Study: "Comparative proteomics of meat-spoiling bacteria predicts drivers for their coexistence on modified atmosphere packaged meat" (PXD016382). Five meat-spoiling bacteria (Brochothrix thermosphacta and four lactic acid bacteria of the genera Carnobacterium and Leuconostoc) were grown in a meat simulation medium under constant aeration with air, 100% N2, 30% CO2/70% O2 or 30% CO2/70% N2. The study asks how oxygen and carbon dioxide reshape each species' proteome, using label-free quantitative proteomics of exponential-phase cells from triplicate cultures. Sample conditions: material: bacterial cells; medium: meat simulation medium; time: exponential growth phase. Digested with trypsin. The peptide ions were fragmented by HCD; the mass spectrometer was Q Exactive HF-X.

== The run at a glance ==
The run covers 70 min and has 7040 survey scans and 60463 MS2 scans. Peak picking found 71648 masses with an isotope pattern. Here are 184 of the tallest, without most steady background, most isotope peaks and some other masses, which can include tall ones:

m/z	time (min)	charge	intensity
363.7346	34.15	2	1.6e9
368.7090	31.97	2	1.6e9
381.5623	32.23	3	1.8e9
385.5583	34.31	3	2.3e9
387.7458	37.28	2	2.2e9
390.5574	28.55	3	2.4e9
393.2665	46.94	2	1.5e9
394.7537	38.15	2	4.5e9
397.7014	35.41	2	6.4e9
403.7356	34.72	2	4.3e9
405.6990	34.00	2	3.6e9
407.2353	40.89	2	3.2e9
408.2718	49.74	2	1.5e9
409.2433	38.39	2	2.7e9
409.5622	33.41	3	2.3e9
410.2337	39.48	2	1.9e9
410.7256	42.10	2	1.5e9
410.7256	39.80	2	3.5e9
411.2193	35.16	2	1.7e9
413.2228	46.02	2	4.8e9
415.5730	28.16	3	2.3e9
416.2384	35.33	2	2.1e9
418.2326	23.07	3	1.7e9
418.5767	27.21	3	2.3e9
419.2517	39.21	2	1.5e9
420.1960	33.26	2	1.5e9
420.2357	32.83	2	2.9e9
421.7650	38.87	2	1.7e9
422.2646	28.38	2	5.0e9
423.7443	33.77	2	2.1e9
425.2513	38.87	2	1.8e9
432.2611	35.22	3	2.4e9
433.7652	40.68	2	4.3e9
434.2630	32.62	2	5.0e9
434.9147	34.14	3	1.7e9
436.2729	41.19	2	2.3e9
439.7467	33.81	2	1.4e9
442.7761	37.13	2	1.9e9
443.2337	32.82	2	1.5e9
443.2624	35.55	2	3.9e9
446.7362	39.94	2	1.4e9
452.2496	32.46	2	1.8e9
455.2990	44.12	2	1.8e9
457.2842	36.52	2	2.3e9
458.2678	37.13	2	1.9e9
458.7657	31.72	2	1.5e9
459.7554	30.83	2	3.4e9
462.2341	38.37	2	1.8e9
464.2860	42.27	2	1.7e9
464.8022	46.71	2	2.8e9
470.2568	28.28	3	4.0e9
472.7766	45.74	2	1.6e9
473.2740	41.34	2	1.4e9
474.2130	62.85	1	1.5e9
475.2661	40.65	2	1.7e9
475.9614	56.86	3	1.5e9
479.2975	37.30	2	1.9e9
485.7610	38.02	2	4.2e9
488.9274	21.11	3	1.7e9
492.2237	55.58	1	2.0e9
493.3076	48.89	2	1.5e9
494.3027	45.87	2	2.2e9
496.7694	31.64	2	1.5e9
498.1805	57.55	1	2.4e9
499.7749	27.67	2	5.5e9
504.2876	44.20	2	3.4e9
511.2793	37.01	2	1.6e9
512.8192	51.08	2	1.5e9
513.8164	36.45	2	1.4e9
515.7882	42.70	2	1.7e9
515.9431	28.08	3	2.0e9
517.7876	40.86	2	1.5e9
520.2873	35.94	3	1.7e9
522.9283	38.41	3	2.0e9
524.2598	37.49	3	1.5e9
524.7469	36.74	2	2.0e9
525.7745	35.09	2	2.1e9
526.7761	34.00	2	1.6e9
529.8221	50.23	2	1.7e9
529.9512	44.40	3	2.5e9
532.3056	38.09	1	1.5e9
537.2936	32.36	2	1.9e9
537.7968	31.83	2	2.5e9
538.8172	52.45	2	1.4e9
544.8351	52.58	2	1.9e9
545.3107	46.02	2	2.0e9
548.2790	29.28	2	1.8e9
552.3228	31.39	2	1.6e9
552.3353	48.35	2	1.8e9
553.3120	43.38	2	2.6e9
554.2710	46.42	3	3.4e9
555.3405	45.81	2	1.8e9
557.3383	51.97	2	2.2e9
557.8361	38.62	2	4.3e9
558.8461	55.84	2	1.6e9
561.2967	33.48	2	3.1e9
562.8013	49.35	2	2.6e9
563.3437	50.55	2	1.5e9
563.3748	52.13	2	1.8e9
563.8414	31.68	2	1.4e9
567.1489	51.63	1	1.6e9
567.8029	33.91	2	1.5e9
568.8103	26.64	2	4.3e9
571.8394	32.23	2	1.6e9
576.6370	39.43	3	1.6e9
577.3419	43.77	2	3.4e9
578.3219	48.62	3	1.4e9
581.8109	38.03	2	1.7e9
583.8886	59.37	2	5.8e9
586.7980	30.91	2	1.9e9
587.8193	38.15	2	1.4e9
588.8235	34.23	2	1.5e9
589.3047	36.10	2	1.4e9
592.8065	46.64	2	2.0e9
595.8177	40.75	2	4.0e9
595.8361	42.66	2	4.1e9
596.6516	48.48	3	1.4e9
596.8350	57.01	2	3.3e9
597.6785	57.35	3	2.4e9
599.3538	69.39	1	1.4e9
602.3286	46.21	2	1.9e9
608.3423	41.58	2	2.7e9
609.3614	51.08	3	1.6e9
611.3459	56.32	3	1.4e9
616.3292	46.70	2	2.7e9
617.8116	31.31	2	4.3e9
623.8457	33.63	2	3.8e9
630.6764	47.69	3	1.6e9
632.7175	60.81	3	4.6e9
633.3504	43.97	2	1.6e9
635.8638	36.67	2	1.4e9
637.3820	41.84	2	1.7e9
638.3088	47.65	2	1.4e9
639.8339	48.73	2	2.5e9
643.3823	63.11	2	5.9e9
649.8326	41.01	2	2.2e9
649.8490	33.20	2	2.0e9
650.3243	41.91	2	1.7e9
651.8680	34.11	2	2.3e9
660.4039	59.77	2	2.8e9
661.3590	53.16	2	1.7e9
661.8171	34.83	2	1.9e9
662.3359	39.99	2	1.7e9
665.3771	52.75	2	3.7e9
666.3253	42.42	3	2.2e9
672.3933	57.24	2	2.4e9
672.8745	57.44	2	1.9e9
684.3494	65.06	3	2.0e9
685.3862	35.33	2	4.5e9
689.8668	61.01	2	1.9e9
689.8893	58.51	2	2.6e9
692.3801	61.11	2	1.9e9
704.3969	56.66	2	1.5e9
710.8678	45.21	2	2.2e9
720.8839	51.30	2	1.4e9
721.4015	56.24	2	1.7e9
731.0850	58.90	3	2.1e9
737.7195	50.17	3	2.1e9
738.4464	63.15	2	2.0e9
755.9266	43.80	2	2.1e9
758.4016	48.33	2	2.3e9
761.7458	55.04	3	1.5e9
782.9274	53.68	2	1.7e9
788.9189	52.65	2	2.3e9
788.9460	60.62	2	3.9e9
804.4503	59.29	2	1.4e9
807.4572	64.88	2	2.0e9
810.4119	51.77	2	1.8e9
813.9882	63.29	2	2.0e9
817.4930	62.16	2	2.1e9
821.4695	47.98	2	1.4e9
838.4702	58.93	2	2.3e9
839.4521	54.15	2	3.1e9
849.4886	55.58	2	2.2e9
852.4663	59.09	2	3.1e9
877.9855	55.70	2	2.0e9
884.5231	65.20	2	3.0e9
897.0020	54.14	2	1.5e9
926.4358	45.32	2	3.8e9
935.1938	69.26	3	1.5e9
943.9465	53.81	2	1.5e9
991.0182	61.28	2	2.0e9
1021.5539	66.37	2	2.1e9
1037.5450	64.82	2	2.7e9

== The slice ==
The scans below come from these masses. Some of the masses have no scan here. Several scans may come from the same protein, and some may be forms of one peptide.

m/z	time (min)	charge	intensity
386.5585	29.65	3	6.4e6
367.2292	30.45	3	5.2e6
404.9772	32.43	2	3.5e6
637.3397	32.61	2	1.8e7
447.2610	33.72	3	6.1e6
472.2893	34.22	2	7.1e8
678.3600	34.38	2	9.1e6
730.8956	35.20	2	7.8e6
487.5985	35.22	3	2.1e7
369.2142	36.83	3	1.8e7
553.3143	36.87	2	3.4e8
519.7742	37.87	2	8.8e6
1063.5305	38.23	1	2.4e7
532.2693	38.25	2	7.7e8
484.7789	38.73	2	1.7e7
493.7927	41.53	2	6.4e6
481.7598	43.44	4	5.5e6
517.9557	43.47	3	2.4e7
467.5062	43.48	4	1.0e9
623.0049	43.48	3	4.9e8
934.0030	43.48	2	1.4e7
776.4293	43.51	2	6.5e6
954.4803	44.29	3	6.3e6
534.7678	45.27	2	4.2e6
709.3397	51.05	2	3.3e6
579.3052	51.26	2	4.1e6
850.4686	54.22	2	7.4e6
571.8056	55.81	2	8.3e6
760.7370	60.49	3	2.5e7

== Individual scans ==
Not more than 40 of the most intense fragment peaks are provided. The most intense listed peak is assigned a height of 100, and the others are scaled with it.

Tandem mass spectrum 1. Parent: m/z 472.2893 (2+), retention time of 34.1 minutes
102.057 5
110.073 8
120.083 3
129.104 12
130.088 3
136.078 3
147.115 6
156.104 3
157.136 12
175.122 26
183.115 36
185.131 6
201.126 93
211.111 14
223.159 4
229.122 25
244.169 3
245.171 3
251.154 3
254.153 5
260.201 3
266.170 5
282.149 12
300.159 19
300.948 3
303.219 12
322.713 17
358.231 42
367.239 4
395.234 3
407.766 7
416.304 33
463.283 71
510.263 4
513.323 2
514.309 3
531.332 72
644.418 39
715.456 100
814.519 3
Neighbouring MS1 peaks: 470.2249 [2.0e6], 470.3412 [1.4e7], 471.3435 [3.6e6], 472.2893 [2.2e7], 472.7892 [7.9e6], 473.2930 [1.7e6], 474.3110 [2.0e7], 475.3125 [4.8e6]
Candidate sequences:
* EVALDIKR	near certain, 99%
Fragment annotation:
- 175.122: y1
- 303.219: y2
- 416.304: y3
- 531.332: y4
- 266.170: y4++
- 644.418: y5
- 322.713: y5++
- 715.456: y6
- 358.231: y6++
- 814.519: y7
- 407.766: y7++
- 229.122: b2
- 300.159: b3
- 513.323: y4-H2O
- 514.309: y4-NH3
- 211.111: b2-H2O
- 282.149: b3-H2O
- 395.234: b4-H2O
- 510.263: b5-H2O
- 102.057: a1
- 201.126: a2
- 463.283: prec-H2O++
- 157.136: internal AL-CO
- 185.131: internal AL

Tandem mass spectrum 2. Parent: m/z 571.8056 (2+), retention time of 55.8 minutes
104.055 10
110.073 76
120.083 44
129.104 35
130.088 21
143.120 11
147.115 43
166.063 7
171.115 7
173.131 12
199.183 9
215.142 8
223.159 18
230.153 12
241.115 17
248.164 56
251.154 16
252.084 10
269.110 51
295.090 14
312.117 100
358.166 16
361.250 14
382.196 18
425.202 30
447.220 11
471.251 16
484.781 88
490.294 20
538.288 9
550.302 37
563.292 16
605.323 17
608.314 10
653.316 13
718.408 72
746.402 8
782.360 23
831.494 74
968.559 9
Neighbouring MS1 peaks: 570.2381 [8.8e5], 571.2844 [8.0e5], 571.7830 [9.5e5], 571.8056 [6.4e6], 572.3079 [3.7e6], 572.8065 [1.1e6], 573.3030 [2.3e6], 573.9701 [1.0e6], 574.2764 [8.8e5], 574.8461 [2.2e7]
Candidate sequences:
* [+43.0058]-MHILDEITK	very likely, 90%
Fragment annotation:
- 147.115: y1
- 248.164: y2
- 361.250: y3
- 490.294: y4
- 605.323: y5
- 718.408: y6
- 831.494: y7
- 968.559: y8
- 484.781: y8++
- 312.117: b2
- 425.202: b3
- 538.288: b4
- 653.316: b5
- 782.360: b6
- 129.104: y1-H2O
- 130.088: y1-NH3
- 230.153: y2-H2O
- 563.292: prec-NH3++
- 215.142: internal IT
- 223.159: internal HI-CO
- 251.154: internal HI
- 358.166: internal LDE
- 471.251: internal ILDE
- 104.055: immonium M
- 110.073: immonium H

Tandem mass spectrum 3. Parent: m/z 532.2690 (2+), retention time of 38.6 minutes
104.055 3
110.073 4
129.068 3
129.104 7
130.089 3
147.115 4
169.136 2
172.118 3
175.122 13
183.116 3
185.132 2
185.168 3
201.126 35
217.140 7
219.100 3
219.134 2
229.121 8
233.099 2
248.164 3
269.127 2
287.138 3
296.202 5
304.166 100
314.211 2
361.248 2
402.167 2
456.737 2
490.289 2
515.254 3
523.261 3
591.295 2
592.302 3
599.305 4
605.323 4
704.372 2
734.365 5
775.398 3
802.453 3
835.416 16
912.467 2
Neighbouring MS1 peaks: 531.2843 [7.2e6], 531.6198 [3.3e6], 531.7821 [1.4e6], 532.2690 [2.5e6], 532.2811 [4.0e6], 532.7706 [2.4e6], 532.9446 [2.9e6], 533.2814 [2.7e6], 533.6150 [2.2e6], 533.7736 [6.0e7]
Candidate sequences:
* DLTEDELTK	near certain, 99%
Fragment annotation:
- 147.115: y1
- 248.164: y2
- 361.248: y3
- 490.289: y4
- 605.323: y5
- 734.365: y6
- 835.416: y7
- 229.121: b2
- 129.104: y1-H2O
- 130.089: y1-NH3
- 201.126: a2
- 523.261: prec-H2O++

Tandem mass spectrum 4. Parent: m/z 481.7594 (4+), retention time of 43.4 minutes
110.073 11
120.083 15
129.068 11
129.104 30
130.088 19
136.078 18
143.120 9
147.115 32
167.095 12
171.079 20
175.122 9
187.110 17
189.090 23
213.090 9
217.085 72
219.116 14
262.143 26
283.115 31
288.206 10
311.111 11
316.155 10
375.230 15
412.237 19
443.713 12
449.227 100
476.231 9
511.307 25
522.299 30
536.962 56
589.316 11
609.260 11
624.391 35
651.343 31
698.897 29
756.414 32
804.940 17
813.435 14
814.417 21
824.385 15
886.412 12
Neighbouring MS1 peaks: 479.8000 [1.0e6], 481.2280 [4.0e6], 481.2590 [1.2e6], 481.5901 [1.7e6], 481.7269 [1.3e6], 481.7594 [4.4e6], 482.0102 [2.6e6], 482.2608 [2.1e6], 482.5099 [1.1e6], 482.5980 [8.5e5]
Candidate sequences:
* TDVPDFRPGDTVIVH[+57.0215]AK	likely, 75%
Fragment annotation:
- 147.115: y1
- 412.237: y3
- 511.307: y4
- 624.391: y5
- 698.897: y12++
- 756.414: y13++
- 804.940: y14++
- 536.962: y14+++
- 217.085: b2
- 316.155: b3
- 129.104: y1-H2O
- 130.088: y1-NH3
- 189.090: a2
- 213.090: internal PD
- 110.073: immonium H
- 120.083: immonium F

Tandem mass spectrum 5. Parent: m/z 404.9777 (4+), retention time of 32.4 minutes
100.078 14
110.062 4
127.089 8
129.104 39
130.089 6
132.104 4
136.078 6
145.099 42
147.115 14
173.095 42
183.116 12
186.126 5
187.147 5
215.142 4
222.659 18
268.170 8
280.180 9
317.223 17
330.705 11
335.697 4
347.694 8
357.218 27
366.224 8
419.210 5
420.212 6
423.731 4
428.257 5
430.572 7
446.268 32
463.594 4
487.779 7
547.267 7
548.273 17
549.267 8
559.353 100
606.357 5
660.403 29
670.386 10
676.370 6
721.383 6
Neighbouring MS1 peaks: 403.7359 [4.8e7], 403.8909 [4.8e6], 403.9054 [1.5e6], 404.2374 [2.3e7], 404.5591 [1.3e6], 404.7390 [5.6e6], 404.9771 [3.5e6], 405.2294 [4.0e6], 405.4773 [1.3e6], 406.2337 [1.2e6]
Candidate sequences:
* EVVDTVKTEGDLRR	toss-up, 60%
Fragment annotation:
- 222.659: y3++
- 423.731: y7++
- 487.779: y8++
- 430.572: y11+++
- 463.594: y12+++

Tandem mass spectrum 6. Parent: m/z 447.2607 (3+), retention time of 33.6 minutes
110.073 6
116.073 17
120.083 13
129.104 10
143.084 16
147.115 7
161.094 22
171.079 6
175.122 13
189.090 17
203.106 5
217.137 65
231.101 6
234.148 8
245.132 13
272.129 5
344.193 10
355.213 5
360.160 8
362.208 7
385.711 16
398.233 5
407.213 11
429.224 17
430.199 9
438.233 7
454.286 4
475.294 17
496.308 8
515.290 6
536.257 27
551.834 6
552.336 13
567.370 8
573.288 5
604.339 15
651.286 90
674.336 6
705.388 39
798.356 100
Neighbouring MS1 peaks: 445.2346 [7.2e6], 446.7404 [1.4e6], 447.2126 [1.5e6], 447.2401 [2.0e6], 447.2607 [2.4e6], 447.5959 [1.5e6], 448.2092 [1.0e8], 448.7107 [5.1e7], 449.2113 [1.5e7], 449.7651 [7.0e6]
Candidate sequences:
* FRPGDTVIVHAK	very likely, 90%
Fragment annotation:
- 147.115: y1
- 355.213: y3
- 454.286: y4
- 567.370: y5
- 573.288: b5
- 674.336: b6
- 129.104: y1-H2O
- 110.073: immonium H
- 120.083: immonium F

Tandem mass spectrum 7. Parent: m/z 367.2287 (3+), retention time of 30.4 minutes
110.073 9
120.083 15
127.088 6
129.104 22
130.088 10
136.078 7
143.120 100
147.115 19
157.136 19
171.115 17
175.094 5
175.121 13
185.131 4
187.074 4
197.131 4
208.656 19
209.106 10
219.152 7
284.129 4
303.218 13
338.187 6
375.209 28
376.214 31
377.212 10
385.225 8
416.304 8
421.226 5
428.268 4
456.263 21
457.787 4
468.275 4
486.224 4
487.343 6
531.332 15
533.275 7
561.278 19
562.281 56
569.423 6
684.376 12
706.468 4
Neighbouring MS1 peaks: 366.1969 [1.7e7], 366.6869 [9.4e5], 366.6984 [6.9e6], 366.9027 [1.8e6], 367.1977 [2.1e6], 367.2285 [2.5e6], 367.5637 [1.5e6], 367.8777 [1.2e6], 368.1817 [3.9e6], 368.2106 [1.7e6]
Relative to scan 1, the neutral mass is about 156.10 Da heavier. Recurring here: scan 1's y1, y2, y3 and y4. Shifted by that mass: scan 1's b2 to 385.225 (b3 here), b3 to 456.263 (b4 here).
Candidate sequences:
* REVALDIKR	near certain, 99%
Fragment annotation:
- 175.121: y1
- 303.218: y2
- 416.304: y3
- 208.656: y3++
- 531.332: y4
- 385.225: b3
- 456.263: b4
- 684.376: b6
- 428.268: a4

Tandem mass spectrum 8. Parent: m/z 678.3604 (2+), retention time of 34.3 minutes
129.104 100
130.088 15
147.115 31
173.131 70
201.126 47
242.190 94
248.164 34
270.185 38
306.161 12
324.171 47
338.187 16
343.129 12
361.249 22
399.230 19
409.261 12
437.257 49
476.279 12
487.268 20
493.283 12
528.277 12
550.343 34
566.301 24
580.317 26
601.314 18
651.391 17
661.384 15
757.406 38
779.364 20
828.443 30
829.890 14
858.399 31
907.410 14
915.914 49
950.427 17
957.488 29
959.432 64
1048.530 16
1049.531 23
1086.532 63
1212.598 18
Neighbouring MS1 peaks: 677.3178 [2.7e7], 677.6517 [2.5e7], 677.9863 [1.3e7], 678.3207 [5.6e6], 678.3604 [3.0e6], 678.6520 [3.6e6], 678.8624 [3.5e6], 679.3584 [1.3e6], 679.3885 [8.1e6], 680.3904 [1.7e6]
Candidate sequences:
* [+57.0215]-VLEEAGVNPNTR	toss-up, 60%
Fragment annotation:
- 487.268: y4
- 601.314: y5
- 757.406: y7
- 828.443: y8
- 957.488: y9
- 1086.532: y10
- 270.185: b2
- 399.230: b3
- 528.277: b4
- 129.104: a1
- 242.190: a2

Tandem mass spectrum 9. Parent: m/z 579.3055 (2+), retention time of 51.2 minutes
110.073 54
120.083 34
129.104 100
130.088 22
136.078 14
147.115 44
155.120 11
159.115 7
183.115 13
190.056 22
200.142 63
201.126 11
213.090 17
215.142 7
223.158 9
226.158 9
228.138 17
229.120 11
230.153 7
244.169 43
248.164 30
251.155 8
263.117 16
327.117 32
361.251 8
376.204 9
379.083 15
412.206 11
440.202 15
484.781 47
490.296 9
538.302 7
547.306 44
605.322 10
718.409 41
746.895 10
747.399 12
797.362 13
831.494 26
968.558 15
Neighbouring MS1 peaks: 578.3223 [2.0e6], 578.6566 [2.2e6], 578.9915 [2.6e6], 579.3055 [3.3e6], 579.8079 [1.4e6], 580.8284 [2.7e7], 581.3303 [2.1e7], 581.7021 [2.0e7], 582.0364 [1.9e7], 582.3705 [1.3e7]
Against scan 2, this peptide measures about 15.00 Da heavier. The peaks in common include that scan's y2, y3, y4, y5, y6, y7, y8 and y8++. Shifted by that mass: scan 2's b2 to 327.117, b3 to 440.202, b6 to 797.362.
Candidate sequences:
* [+42.0106]-M[+15.9949]HILDEITK	near certain, 99%
Fragment annotation:
- 147.115: y1
- 248.164: y2
- 361.251: y3
- 490.296: y4
- 605.322: y5
- 718.409: y6
- 831.494: y7
- 968.558: y8
- 484.781: y8++
- 190.056: b1
- 327.117: b2
- 440.202: b3
- 797.362: b6
- 129.104: y1-H2O
- 130.088: y1-NH3
- 230.153: y2-H2O
- 263.117: b2-CH4SO
- 376.204: b3-CH4SO
- 412.206: a3
- 547.306: prec-CH4SO++
- 201.126: internal LD-CO
- 215.142: internal IT
- 223.158: internal HI-CO
- 229.120: internal LD
- 251.155: internal HI
- 110.073: immonium H

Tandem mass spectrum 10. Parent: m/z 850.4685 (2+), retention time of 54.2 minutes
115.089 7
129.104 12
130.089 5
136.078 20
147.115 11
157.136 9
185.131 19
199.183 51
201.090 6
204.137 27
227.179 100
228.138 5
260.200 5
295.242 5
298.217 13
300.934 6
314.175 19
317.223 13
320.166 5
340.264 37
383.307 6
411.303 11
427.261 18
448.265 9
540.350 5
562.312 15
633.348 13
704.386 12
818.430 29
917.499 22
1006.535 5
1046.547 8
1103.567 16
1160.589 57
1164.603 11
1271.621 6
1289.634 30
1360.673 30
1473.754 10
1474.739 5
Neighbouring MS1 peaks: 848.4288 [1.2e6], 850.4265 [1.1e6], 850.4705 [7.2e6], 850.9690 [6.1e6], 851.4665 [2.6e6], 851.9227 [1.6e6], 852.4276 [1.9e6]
Candidate sequences:
* LLLAEGGEVNAANMLGK	near certain, 99%
Fragment annotation:
- 147.115: y1
- 204.137: y2
- 317.223: y3
- 448.265: y4
- 562.312: y5
- 633.348: y6
- 704.386: y7
- 818.430: y8
- 917.499: y9
- 1046.547: y10
- 1103.567: y11
- 1160.589: y12
- 1289.634: y13
- 1360.673: y14
- 1473.754: y15
- 227.179: b2
- 340.264: b3
- 411.303: b4
- 540.350: b5
- 129.104: y1-H2O
- 130.089: y1-NH3
- 1271.621: y13-H2O
- 199.183: a2
- 383.307: a4
- 157.136: internal LA-CO
- 185.131: internal LA
- 201.090: internal AE
- 298.217: internal LLA
- 314.175: internal LAE
- 427.261: internal LLAE

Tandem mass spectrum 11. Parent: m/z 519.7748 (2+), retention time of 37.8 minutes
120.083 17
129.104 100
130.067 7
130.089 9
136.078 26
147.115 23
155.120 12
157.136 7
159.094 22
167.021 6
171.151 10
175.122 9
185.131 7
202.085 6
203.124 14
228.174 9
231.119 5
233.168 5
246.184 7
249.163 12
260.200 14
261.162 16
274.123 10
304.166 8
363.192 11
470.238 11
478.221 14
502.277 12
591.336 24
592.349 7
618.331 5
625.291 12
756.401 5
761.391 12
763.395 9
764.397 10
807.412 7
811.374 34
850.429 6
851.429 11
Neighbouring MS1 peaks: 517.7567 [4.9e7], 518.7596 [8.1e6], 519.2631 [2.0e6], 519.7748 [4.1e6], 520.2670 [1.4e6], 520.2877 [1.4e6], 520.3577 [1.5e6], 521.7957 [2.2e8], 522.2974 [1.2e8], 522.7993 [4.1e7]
Candidate sequences:
* VKWFN[+0.9840]SEK	near certain, 98%
Fragment annotation:
- 147.115: y1
- 363.192: y3
- 478.221: y4
- 625.291: y5
- 811.374: y6
- 470.238: y7++
- 228.174: b2
- 763.395: b6
- 129.104: y1-H2O
- 130.089: y1-NH3
- 120.083: immonium F
- 159.094: immonium W

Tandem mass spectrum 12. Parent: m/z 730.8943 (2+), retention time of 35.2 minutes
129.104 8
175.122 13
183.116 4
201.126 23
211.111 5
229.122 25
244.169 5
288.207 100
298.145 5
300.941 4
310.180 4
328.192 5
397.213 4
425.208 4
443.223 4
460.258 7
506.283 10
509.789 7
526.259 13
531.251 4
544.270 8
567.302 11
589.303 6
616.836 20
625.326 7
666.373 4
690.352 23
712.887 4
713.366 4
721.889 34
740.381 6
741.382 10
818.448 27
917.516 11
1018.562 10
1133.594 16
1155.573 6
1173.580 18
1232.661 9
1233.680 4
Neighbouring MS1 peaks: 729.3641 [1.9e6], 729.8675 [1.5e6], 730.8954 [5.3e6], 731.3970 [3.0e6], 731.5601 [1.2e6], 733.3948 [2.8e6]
Candidate sequences:
* EVVDTVKTEGDLR	near certain, 99%
Fragment annotation:
- 175.122: y1
- 288.207: y2
- 460.258: y4
- 589.303: y5
- 690.352: y6
- 818.448: y7
- 917.516: y8
- 1018.562: y9
- 509.789: y9++
- 1133.594: y10
- 567.302: y10++
- 1232.661: y11
- 616.836: y11++
- 666.373: y12++
- 229.122: b2
- 328.192: b3
- 443.223: b4
- 544.270: b5
- 1173.580: b11
- 211.111: b2-H2O
- 310.180: b3-H2O
- 425.208: b4-H2O
- 526.259: b5-H2O
- 625.326: b6-H2O
- 1155.573: b11-H2O
- 201.126: a2
- 721.889: prec-H2O++

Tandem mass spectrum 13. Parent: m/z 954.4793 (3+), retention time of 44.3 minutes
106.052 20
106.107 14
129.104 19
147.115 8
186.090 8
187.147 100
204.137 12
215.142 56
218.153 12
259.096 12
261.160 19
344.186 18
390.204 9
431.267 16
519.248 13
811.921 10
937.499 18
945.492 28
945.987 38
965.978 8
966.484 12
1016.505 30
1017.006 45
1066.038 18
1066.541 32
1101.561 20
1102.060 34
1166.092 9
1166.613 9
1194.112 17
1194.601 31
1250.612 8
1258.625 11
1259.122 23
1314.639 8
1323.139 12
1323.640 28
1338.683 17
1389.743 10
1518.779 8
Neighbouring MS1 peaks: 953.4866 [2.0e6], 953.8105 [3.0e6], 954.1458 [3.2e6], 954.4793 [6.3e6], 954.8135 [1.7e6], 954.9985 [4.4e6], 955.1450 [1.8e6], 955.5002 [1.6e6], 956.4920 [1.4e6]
Candidate sequences:
* TLEEGQAVTFEVEDGQRGPQAANVDKA selected as M+2	likely, 80%
* TLEEGQAVSFEVEEGNRGPQAANVEKA selected as M+2	long shot, 5%
Fragment annotation (best match):
- 218.153: y2
- 965.978: y18++
- 1016.505: y19++
- 1066.038: y20++
- 1101.561: y21++
- 1258.625: y24++
- 1323.139: y25++
- 215.142: b2
- 344.186: b3
- 1314.639: y25-NH3++
- 187.147: a2
- 966.484: y18++ iso1
- 1017.006: y19++ iso1
- 1066.541: y20++ iso1
- 1102.060: y21++ iso1
- 1259.122: y24++ iso1
- 1323.640: y25++ iso1

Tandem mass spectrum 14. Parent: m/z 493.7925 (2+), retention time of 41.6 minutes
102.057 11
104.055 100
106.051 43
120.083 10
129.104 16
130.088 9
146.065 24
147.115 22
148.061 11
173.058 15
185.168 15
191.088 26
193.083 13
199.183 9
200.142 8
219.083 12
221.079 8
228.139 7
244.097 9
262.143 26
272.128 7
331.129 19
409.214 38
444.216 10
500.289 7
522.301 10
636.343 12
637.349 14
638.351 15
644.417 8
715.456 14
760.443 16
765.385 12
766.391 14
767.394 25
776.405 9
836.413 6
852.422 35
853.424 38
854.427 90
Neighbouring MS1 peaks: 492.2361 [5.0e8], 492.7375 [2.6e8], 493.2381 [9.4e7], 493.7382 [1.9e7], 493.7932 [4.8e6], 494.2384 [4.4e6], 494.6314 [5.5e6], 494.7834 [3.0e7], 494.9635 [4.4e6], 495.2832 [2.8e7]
Candidate sequences: unidentified

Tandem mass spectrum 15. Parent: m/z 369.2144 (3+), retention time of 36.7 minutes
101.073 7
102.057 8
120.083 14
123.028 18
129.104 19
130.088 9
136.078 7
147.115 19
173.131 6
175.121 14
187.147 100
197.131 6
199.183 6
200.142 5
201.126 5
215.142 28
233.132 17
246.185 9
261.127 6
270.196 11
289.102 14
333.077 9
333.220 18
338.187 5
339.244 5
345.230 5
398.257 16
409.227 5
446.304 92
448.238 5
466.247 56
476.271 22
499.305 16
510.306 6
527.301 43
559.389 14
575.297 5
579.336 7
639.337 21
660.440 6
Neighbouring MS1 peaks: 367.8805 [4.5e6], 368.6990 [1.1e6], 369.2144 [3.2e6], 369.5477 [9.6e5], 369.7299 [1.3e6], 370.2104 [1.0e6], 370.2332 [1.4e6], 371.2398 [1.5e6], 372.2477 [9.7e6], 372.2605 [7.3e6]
Candidate sequences:
* RLQEIGSFR	near certain, 99%
Fragment annotation:
- 175.121: y1
- 409.227: y3
- 466.247: y4
- 579.336: y5
- 270.196: b2
- 398.257: b3
- 527.301: b4
- 448.238: y4-H2O
- 499.305: a4
- 101.073: immonium Q
- 102.057: immonium E
- 120.083: immonium F

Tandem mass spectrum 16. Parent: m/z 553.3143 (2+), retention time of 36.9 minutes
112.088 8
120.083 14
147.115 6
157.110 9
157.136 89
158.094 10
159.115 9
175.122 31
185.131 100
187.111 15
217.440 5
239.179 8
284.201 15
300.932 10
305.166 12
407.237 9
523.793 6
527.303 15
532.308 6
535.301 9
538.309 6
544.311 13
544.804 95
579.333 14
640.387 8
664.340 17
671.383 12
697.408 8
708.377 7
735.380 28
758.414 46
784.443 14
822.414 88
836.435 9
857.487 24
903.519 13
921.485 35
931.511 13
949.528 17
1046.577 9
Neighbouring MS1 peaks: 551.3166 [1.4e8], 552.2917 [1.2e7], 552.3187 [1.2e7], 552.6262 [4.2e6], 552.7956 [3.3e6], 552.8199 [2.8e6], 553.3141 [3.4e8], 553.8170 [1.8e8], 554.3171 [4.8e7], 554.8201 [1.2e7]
The same neutral mass as scan 15, at another charge and at about the same time. Shared peaks include that scan's b4, y1 and y5.
Candidate sequences:
* RLQEIGSFR	very likely, 90%
Fragment annotation:
- 175.122: y1
- 579.333: y5
- 708.377: y6
- 836.435: y7
- 949.528: y8
- 527.303: b4
- 640.387: b5
- 697.408: b6
- 784.443: b7
- 931.511: b8
- 157.110: y1-H2O
- 158.094: y1-NH3
- 305.166: y2-NH3
- 903.519: a8
- 544.311: prec-H2O++
- 544.804: prec-NH3++
- 112.088: immonium R-NH3
- 120.083: immonium F
Looks chimeric with: ALVSAEQM[+15.9949]LK [z=2] - y1 147.115, b2 185.131, b3 284.201, y3 407.237, y4 535.301, y5 664.340, y6 735.380, y7 822.414, y8 921.485

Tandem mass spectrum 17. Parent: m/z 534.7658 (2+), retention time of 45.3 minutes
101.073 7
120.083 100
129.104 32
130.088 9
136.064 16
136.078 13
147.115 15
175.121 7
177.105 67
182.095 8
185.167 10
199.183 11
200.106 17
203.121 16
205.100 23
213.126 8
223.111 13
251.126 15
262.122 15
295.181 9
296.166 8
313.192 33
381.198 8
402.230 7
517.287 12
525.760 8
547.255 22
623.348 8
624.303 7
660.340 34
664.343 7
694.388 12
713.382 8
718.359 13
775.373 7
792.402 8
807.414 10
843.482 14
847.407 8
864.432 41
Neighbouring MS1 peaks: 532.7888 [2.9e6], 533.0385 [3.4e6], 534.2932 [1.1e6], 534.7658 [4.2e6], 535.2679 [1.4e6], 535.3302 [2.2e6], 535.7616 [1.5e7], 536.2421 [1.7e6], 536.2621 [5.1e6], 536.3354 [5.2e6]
Candidate sequences:
* GFGFIEREN	near certain, 99%
Fragment annotation:
- 547.255: y4
- 660.340: y5
- 864.432: y7
- 205.100: b2
- 262.122: b3
- 847.407: y7-NH3
- 177.105: a2
- 525.760: prec-H2O++
- 120.083: immonium F

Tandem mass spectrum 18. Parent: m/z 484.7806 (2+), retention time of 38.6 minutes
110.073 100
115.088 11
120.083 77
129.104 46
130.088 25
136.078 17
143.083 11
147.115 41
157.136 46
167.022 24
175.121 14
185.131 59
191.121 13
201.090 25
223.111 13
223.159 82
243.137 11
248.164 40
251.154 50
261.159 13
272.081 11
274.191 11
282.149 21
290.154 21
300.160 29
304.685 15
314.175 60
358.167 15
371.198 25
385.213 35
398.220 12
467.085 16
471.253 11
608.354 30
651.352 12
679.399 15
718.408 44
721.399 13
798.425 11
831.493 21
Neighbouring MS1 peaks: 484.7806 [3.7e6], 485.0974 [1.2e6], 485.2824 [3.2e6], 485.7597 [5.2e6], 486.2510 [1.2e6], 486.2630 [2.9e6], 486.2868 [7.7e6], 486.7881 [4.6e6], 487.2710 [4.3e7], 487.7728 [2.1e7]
Relative to scan 2, this peptide measures about 174.05 Da lighter. Shared peaks include scan 2's y1, y2, y6 and y7. Shifted by that mass: scan 2's b3 to 251.154 (b2 here).
Candidate sequences:
* HILDEITK	near certain, 99%
Fragment annotation:
- 147.115: y1
- 248.164: y2
- 718.408: y6
- 831.493: y7
- 251.154: b2
- 721.399: b6
- 129.104: y1-H2O
- 130.088: y1-NH3
- 223.159: a2
- 358.167: internal LDE
- 471.253: internal ILDE
- 110.073: immonium H

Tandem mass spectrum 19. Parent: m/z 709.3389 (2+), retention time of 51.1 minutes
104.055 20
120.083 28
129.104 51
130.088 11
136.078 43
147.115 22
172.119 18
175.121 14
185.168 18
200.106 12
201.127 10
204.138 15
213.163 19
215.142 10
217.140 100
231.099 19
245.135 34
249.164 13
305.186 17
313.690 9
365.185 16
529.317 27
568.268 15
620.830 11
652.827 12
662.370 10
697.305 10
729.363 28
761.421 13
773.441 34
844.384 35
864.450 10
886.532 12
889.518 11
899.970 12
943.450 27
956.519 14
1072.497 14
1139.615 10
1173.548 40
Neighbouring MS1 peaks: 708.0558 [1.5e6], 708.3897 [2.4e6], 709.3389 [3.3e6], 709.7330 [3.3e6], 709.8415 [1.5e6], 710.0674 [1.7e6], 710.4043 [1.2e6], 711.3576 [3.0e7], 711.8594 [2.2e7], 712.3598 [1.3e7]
Candidate sequences:
* MLTEVFEYEEK	near certain, 99%
Fragment annotation:
- 147.115: y1
- 568.268: y4
- 844.384: y6
- 943.450: y7
- 1072.497: y8
- 1173.548: y9
- 245.135: b2
- 129.104: y1-H2O
- 130.088: y1-NH3
- 217.140: a2
- 215.142: internal LT
- 231.099: internal TE
- 104.055: immonium M
- 120.083: immonium F
- 136.078: immonium Y

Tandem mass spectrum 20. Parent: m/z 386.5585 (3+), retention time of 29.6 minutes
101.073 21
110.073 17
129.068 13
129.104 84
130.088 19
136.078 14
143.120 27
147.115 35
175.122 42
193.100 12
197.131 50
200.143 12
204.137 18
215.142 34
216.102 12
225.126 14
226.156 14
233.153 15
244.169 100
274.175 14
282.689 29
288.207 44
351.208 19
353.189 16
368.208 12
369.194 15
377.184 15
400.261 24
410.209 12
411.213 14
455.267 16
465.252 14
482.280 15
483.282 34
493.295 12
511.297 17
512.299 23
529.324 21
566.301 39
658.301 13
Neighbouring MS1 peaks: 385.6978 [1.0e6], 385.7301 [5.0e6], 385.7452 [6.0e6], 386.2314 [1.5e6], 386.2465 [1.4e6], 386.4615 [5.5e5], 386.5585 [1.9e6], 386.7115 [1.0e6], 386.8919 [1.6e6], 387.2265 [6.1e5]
Candidate sequences:
* KHNLVTNFGK	near certain, 99%
Fragment annotation:
- 147.115: y1
- 204.137: y2
- 351.208: y3
- 465.252: y4
- 566.301: y5
- 493.295: b4
- 129.104: y1-H2O
- 130.088: y1-NH3
- 110.073: immonium H

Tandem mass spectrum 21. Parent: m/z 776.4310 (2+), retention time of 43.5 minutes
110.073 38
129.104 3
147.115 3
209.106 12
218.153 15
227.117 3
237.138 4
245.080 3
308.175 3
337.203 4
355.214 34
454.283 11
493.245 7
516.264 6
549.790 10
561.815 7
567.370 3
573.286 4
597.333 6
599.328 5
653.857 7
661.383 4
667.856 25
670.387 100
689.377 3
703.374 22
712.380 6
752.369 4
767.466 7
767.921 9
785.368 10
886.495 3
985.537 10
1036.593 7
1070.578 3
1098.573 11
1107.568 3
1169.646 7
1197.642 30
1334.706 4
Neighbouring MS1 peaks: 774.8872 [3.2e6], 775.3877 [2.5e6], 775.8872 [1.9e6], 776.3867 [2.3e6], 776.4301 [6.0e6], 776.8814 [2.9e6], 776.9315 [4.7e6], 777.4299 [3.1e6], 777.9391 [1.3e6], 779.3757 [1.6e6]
Relative to scan 6, this peptide measures about 212.09 Da heavier. Shared peaks include that scan's y1, y3, y4 and y5. Shifted by that mass: scan 6's b5 to 785.368 (b7 here).
Candidate sequences:
* PDFRPGDTVIVHAK	near certain, 99%
Fragment annotation:
- 147.115: y1
- 218.153: y2
- 355.214: y3
- 454.283: y4
- 567.370: y5
- 1036.593: y10
- 670.387: y12++
- 516.264: b4
- 785.368: b7
- 493.245: b9++
- 1098.573: b10
- 549.790: b10++
- 1197.642: b11
- 599.328: b11++
- 1334.706: b12
- 667.856: b12++
- 703.374: b13++
- 129.104: y1-H2O
- 337.203: y3-H2O
- 661.383: y12-H2O++
- 1070.578: a10
- 1169.646: a11
- 767.921: prec-NH3++
- 209.106: internal HA
- 237.138: internal VH
- 308.175: internal VHA
- 110.073: immonium H

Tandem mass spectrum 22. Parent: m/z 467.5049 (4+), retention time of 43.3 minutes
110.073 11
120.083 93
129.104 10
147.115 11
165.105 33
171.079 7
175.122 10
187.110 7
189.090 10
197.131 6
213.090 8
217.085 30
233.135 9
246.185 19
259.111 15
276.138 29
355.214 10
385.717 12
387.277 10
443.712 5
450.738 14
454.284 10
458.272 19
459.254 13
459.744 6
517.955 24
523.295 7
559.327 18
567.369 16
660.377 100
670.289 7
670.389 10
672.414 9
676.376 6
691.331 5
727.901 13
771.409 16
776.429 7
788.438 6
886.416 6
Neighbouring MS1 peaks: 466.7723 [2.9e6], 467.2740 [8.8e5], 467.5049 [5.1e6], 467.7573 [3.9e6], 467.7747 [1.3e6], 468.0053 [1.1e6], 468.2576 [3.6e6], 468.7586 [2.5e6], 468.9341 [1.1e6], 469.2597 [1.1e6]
Relative to scan 21, the neutral mass is about 315.14 Da heavier. The two peak together, so the shorter may have broken off the longer in the ion source. Recurring here: that scan's y1, y3, y4, y5 and y12++.
Candidate sequences:
* TDVPDFRPGDTVIVHAK	near certain, 99%
Fragment annotation:
- 147.115: y1
- 355.214: y3
- 454.284: y4
- 567.369: y5
- 670.389: y12++
- 727.901: y13++
- 776.429: y14++
- 517.955: y14+++
- 217.085: b2
- 129.104: y1-H2O
- 189.090: a2
- 110.073: immonium H
- 120.083: immonium F

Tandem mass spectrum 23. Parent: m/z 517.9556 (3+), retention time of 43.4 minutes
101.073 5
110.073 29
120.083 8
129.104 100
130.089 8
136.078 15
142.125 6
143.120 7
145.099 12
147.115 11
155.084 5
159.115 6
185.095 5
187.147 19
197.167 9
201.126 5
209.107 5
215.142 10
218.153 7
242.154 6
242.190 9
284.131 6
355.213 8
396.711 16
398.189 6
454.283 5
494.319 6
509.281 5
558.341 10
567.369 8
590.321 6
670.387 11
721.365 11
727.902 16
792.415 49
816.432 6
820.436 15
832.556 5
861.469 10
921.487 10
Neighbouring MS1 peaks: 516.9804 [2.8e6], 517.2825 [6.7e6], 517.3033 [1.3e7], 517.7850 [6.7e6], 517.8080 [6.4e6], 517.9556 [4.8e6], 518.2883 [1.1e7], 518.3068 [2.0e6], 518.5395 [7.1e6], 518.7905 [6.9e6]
Same neutral mass as scan 21, in a different charge state and at about the same time. Shared peaks include scan 21's y1, y2, y3, y4, y5 and y12++.
Candidate sequences:
* PDFRPGDTVIVHAK	near certain, 99%
Fragment annotation:
- 147.115: y1
- 218.153: y2
- 355.213: y3
- 454.283: y4
- 567.369: y5
- 670.387: y12++
- 727.902: y13++
- 129.104: y1-H2O
- 130.089: y1-NH3
- 201.126: y2-NH3
- 590.321: b11-H2O++
- 185.095: a2
- 110.073: immonium H
- 120.083: immonium F

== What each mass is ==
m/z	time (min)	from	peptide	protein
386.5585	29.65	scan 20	KHNLVTNFGK	pgsA
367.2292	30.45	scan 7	REVALDIKR	rpsM
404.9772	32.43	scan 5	EVVDTVKTEGDLRR (uncertain)	rpsM, if the peptide is right
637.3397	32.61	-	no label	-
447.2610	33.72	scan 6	FRPGDTVIVHAK	rplS
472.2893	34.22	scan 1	EVALDIKR	rpsM
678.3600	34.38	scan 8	[+57.0215]-VLEEAGVNPNTR (uncertain)	rpsM, if the peptide is right
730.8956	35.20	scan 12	EVVDTVKTEGDLR	rpsM
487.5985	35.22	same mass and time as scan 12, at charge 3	EVVDTVKTEGDLR	rpsM
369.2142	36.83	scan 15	RLQEIGSFR	rpsM
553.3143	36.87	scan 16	RLQEIGSFR	rpsM
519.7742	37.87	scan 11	VKWFN[+0.9840]SEK	cspC
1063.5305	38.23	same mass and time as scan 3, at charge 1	DLTEDELTK	rpsM
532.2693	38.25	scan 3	DLTEDELTK	rpsM
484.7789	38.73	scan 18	HILDEITK	rplS
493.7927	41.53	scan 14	no label	-
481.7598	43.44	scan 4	TDVPDFRPGDTVIVH[+57.0215]AK (uncertain)	rplS, if the peptide is right
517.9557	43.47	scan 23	PDFRPGDTVIVHAK	rplS
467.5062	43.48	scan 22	TDVPDFRPGDTVIVHAK	rplS
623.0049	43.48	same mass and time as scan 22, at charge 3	TDVPDFRPGDTVIVHAK	rplS
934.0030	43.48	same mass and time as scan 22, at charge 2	TDVPDFRPGDTVIVHAK	rplS
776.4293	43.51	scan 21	PDFRPGDTVIVHAK	rplS
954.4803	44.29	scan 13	TLEEGQAVTFEVEDGQRGPQAANVDKA selected as M+2 (uncertain)	cspC, if the peptide is right
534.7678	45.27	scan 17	GFGFIEREN	cspC
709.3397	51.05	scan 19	MLTEVFEYEEK	Ring-cleaving dioxygenase (A0A1D2LPZ3)
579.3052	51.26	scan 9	[+42.0106]-M[+15.9949]HILDEITK	rplS
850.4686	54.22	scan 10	LLLAEGGEVNAANMLGK	pgsA
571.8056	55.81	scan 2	[+43.0058]-MHILDEITK	rplS
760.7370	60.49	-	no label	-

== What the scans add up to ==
- Scans 1, 3, 7, 12, 15 and 16: 5 peptides of Small ribosomal subunit protein uS13 (rpsM, A0A1D2JVK1). These scans cover residues 47-55 and 58-87 of its 121 residues. Scans 5 and 8 may belong here too.
- Scans 2, 6, 9, 18, 21, 22 and 23: 5 peptides of Large ribosomal subunit protein bL19 (rplS, A0A1D2L9U0). These scans cover residues 1-9 and 14-30 of its 114 residues. Scan 4 may belong here too.
- Scans 10 and 20: 2 peptides of CDP-diacylglycerol--glycerol-3-phosphate 3-phosphatidyltransferase (pgsA, A0A1D2LKF2). These scans cover residues 65-74 and 118-134 of its 193 residues.
- Scans 11 and 17: 2 peptides of Cold-shock protein (cspC, A0A1D2L855). These scans cover residues 6-22 of its 66 residues. Scan 13 may belong here too.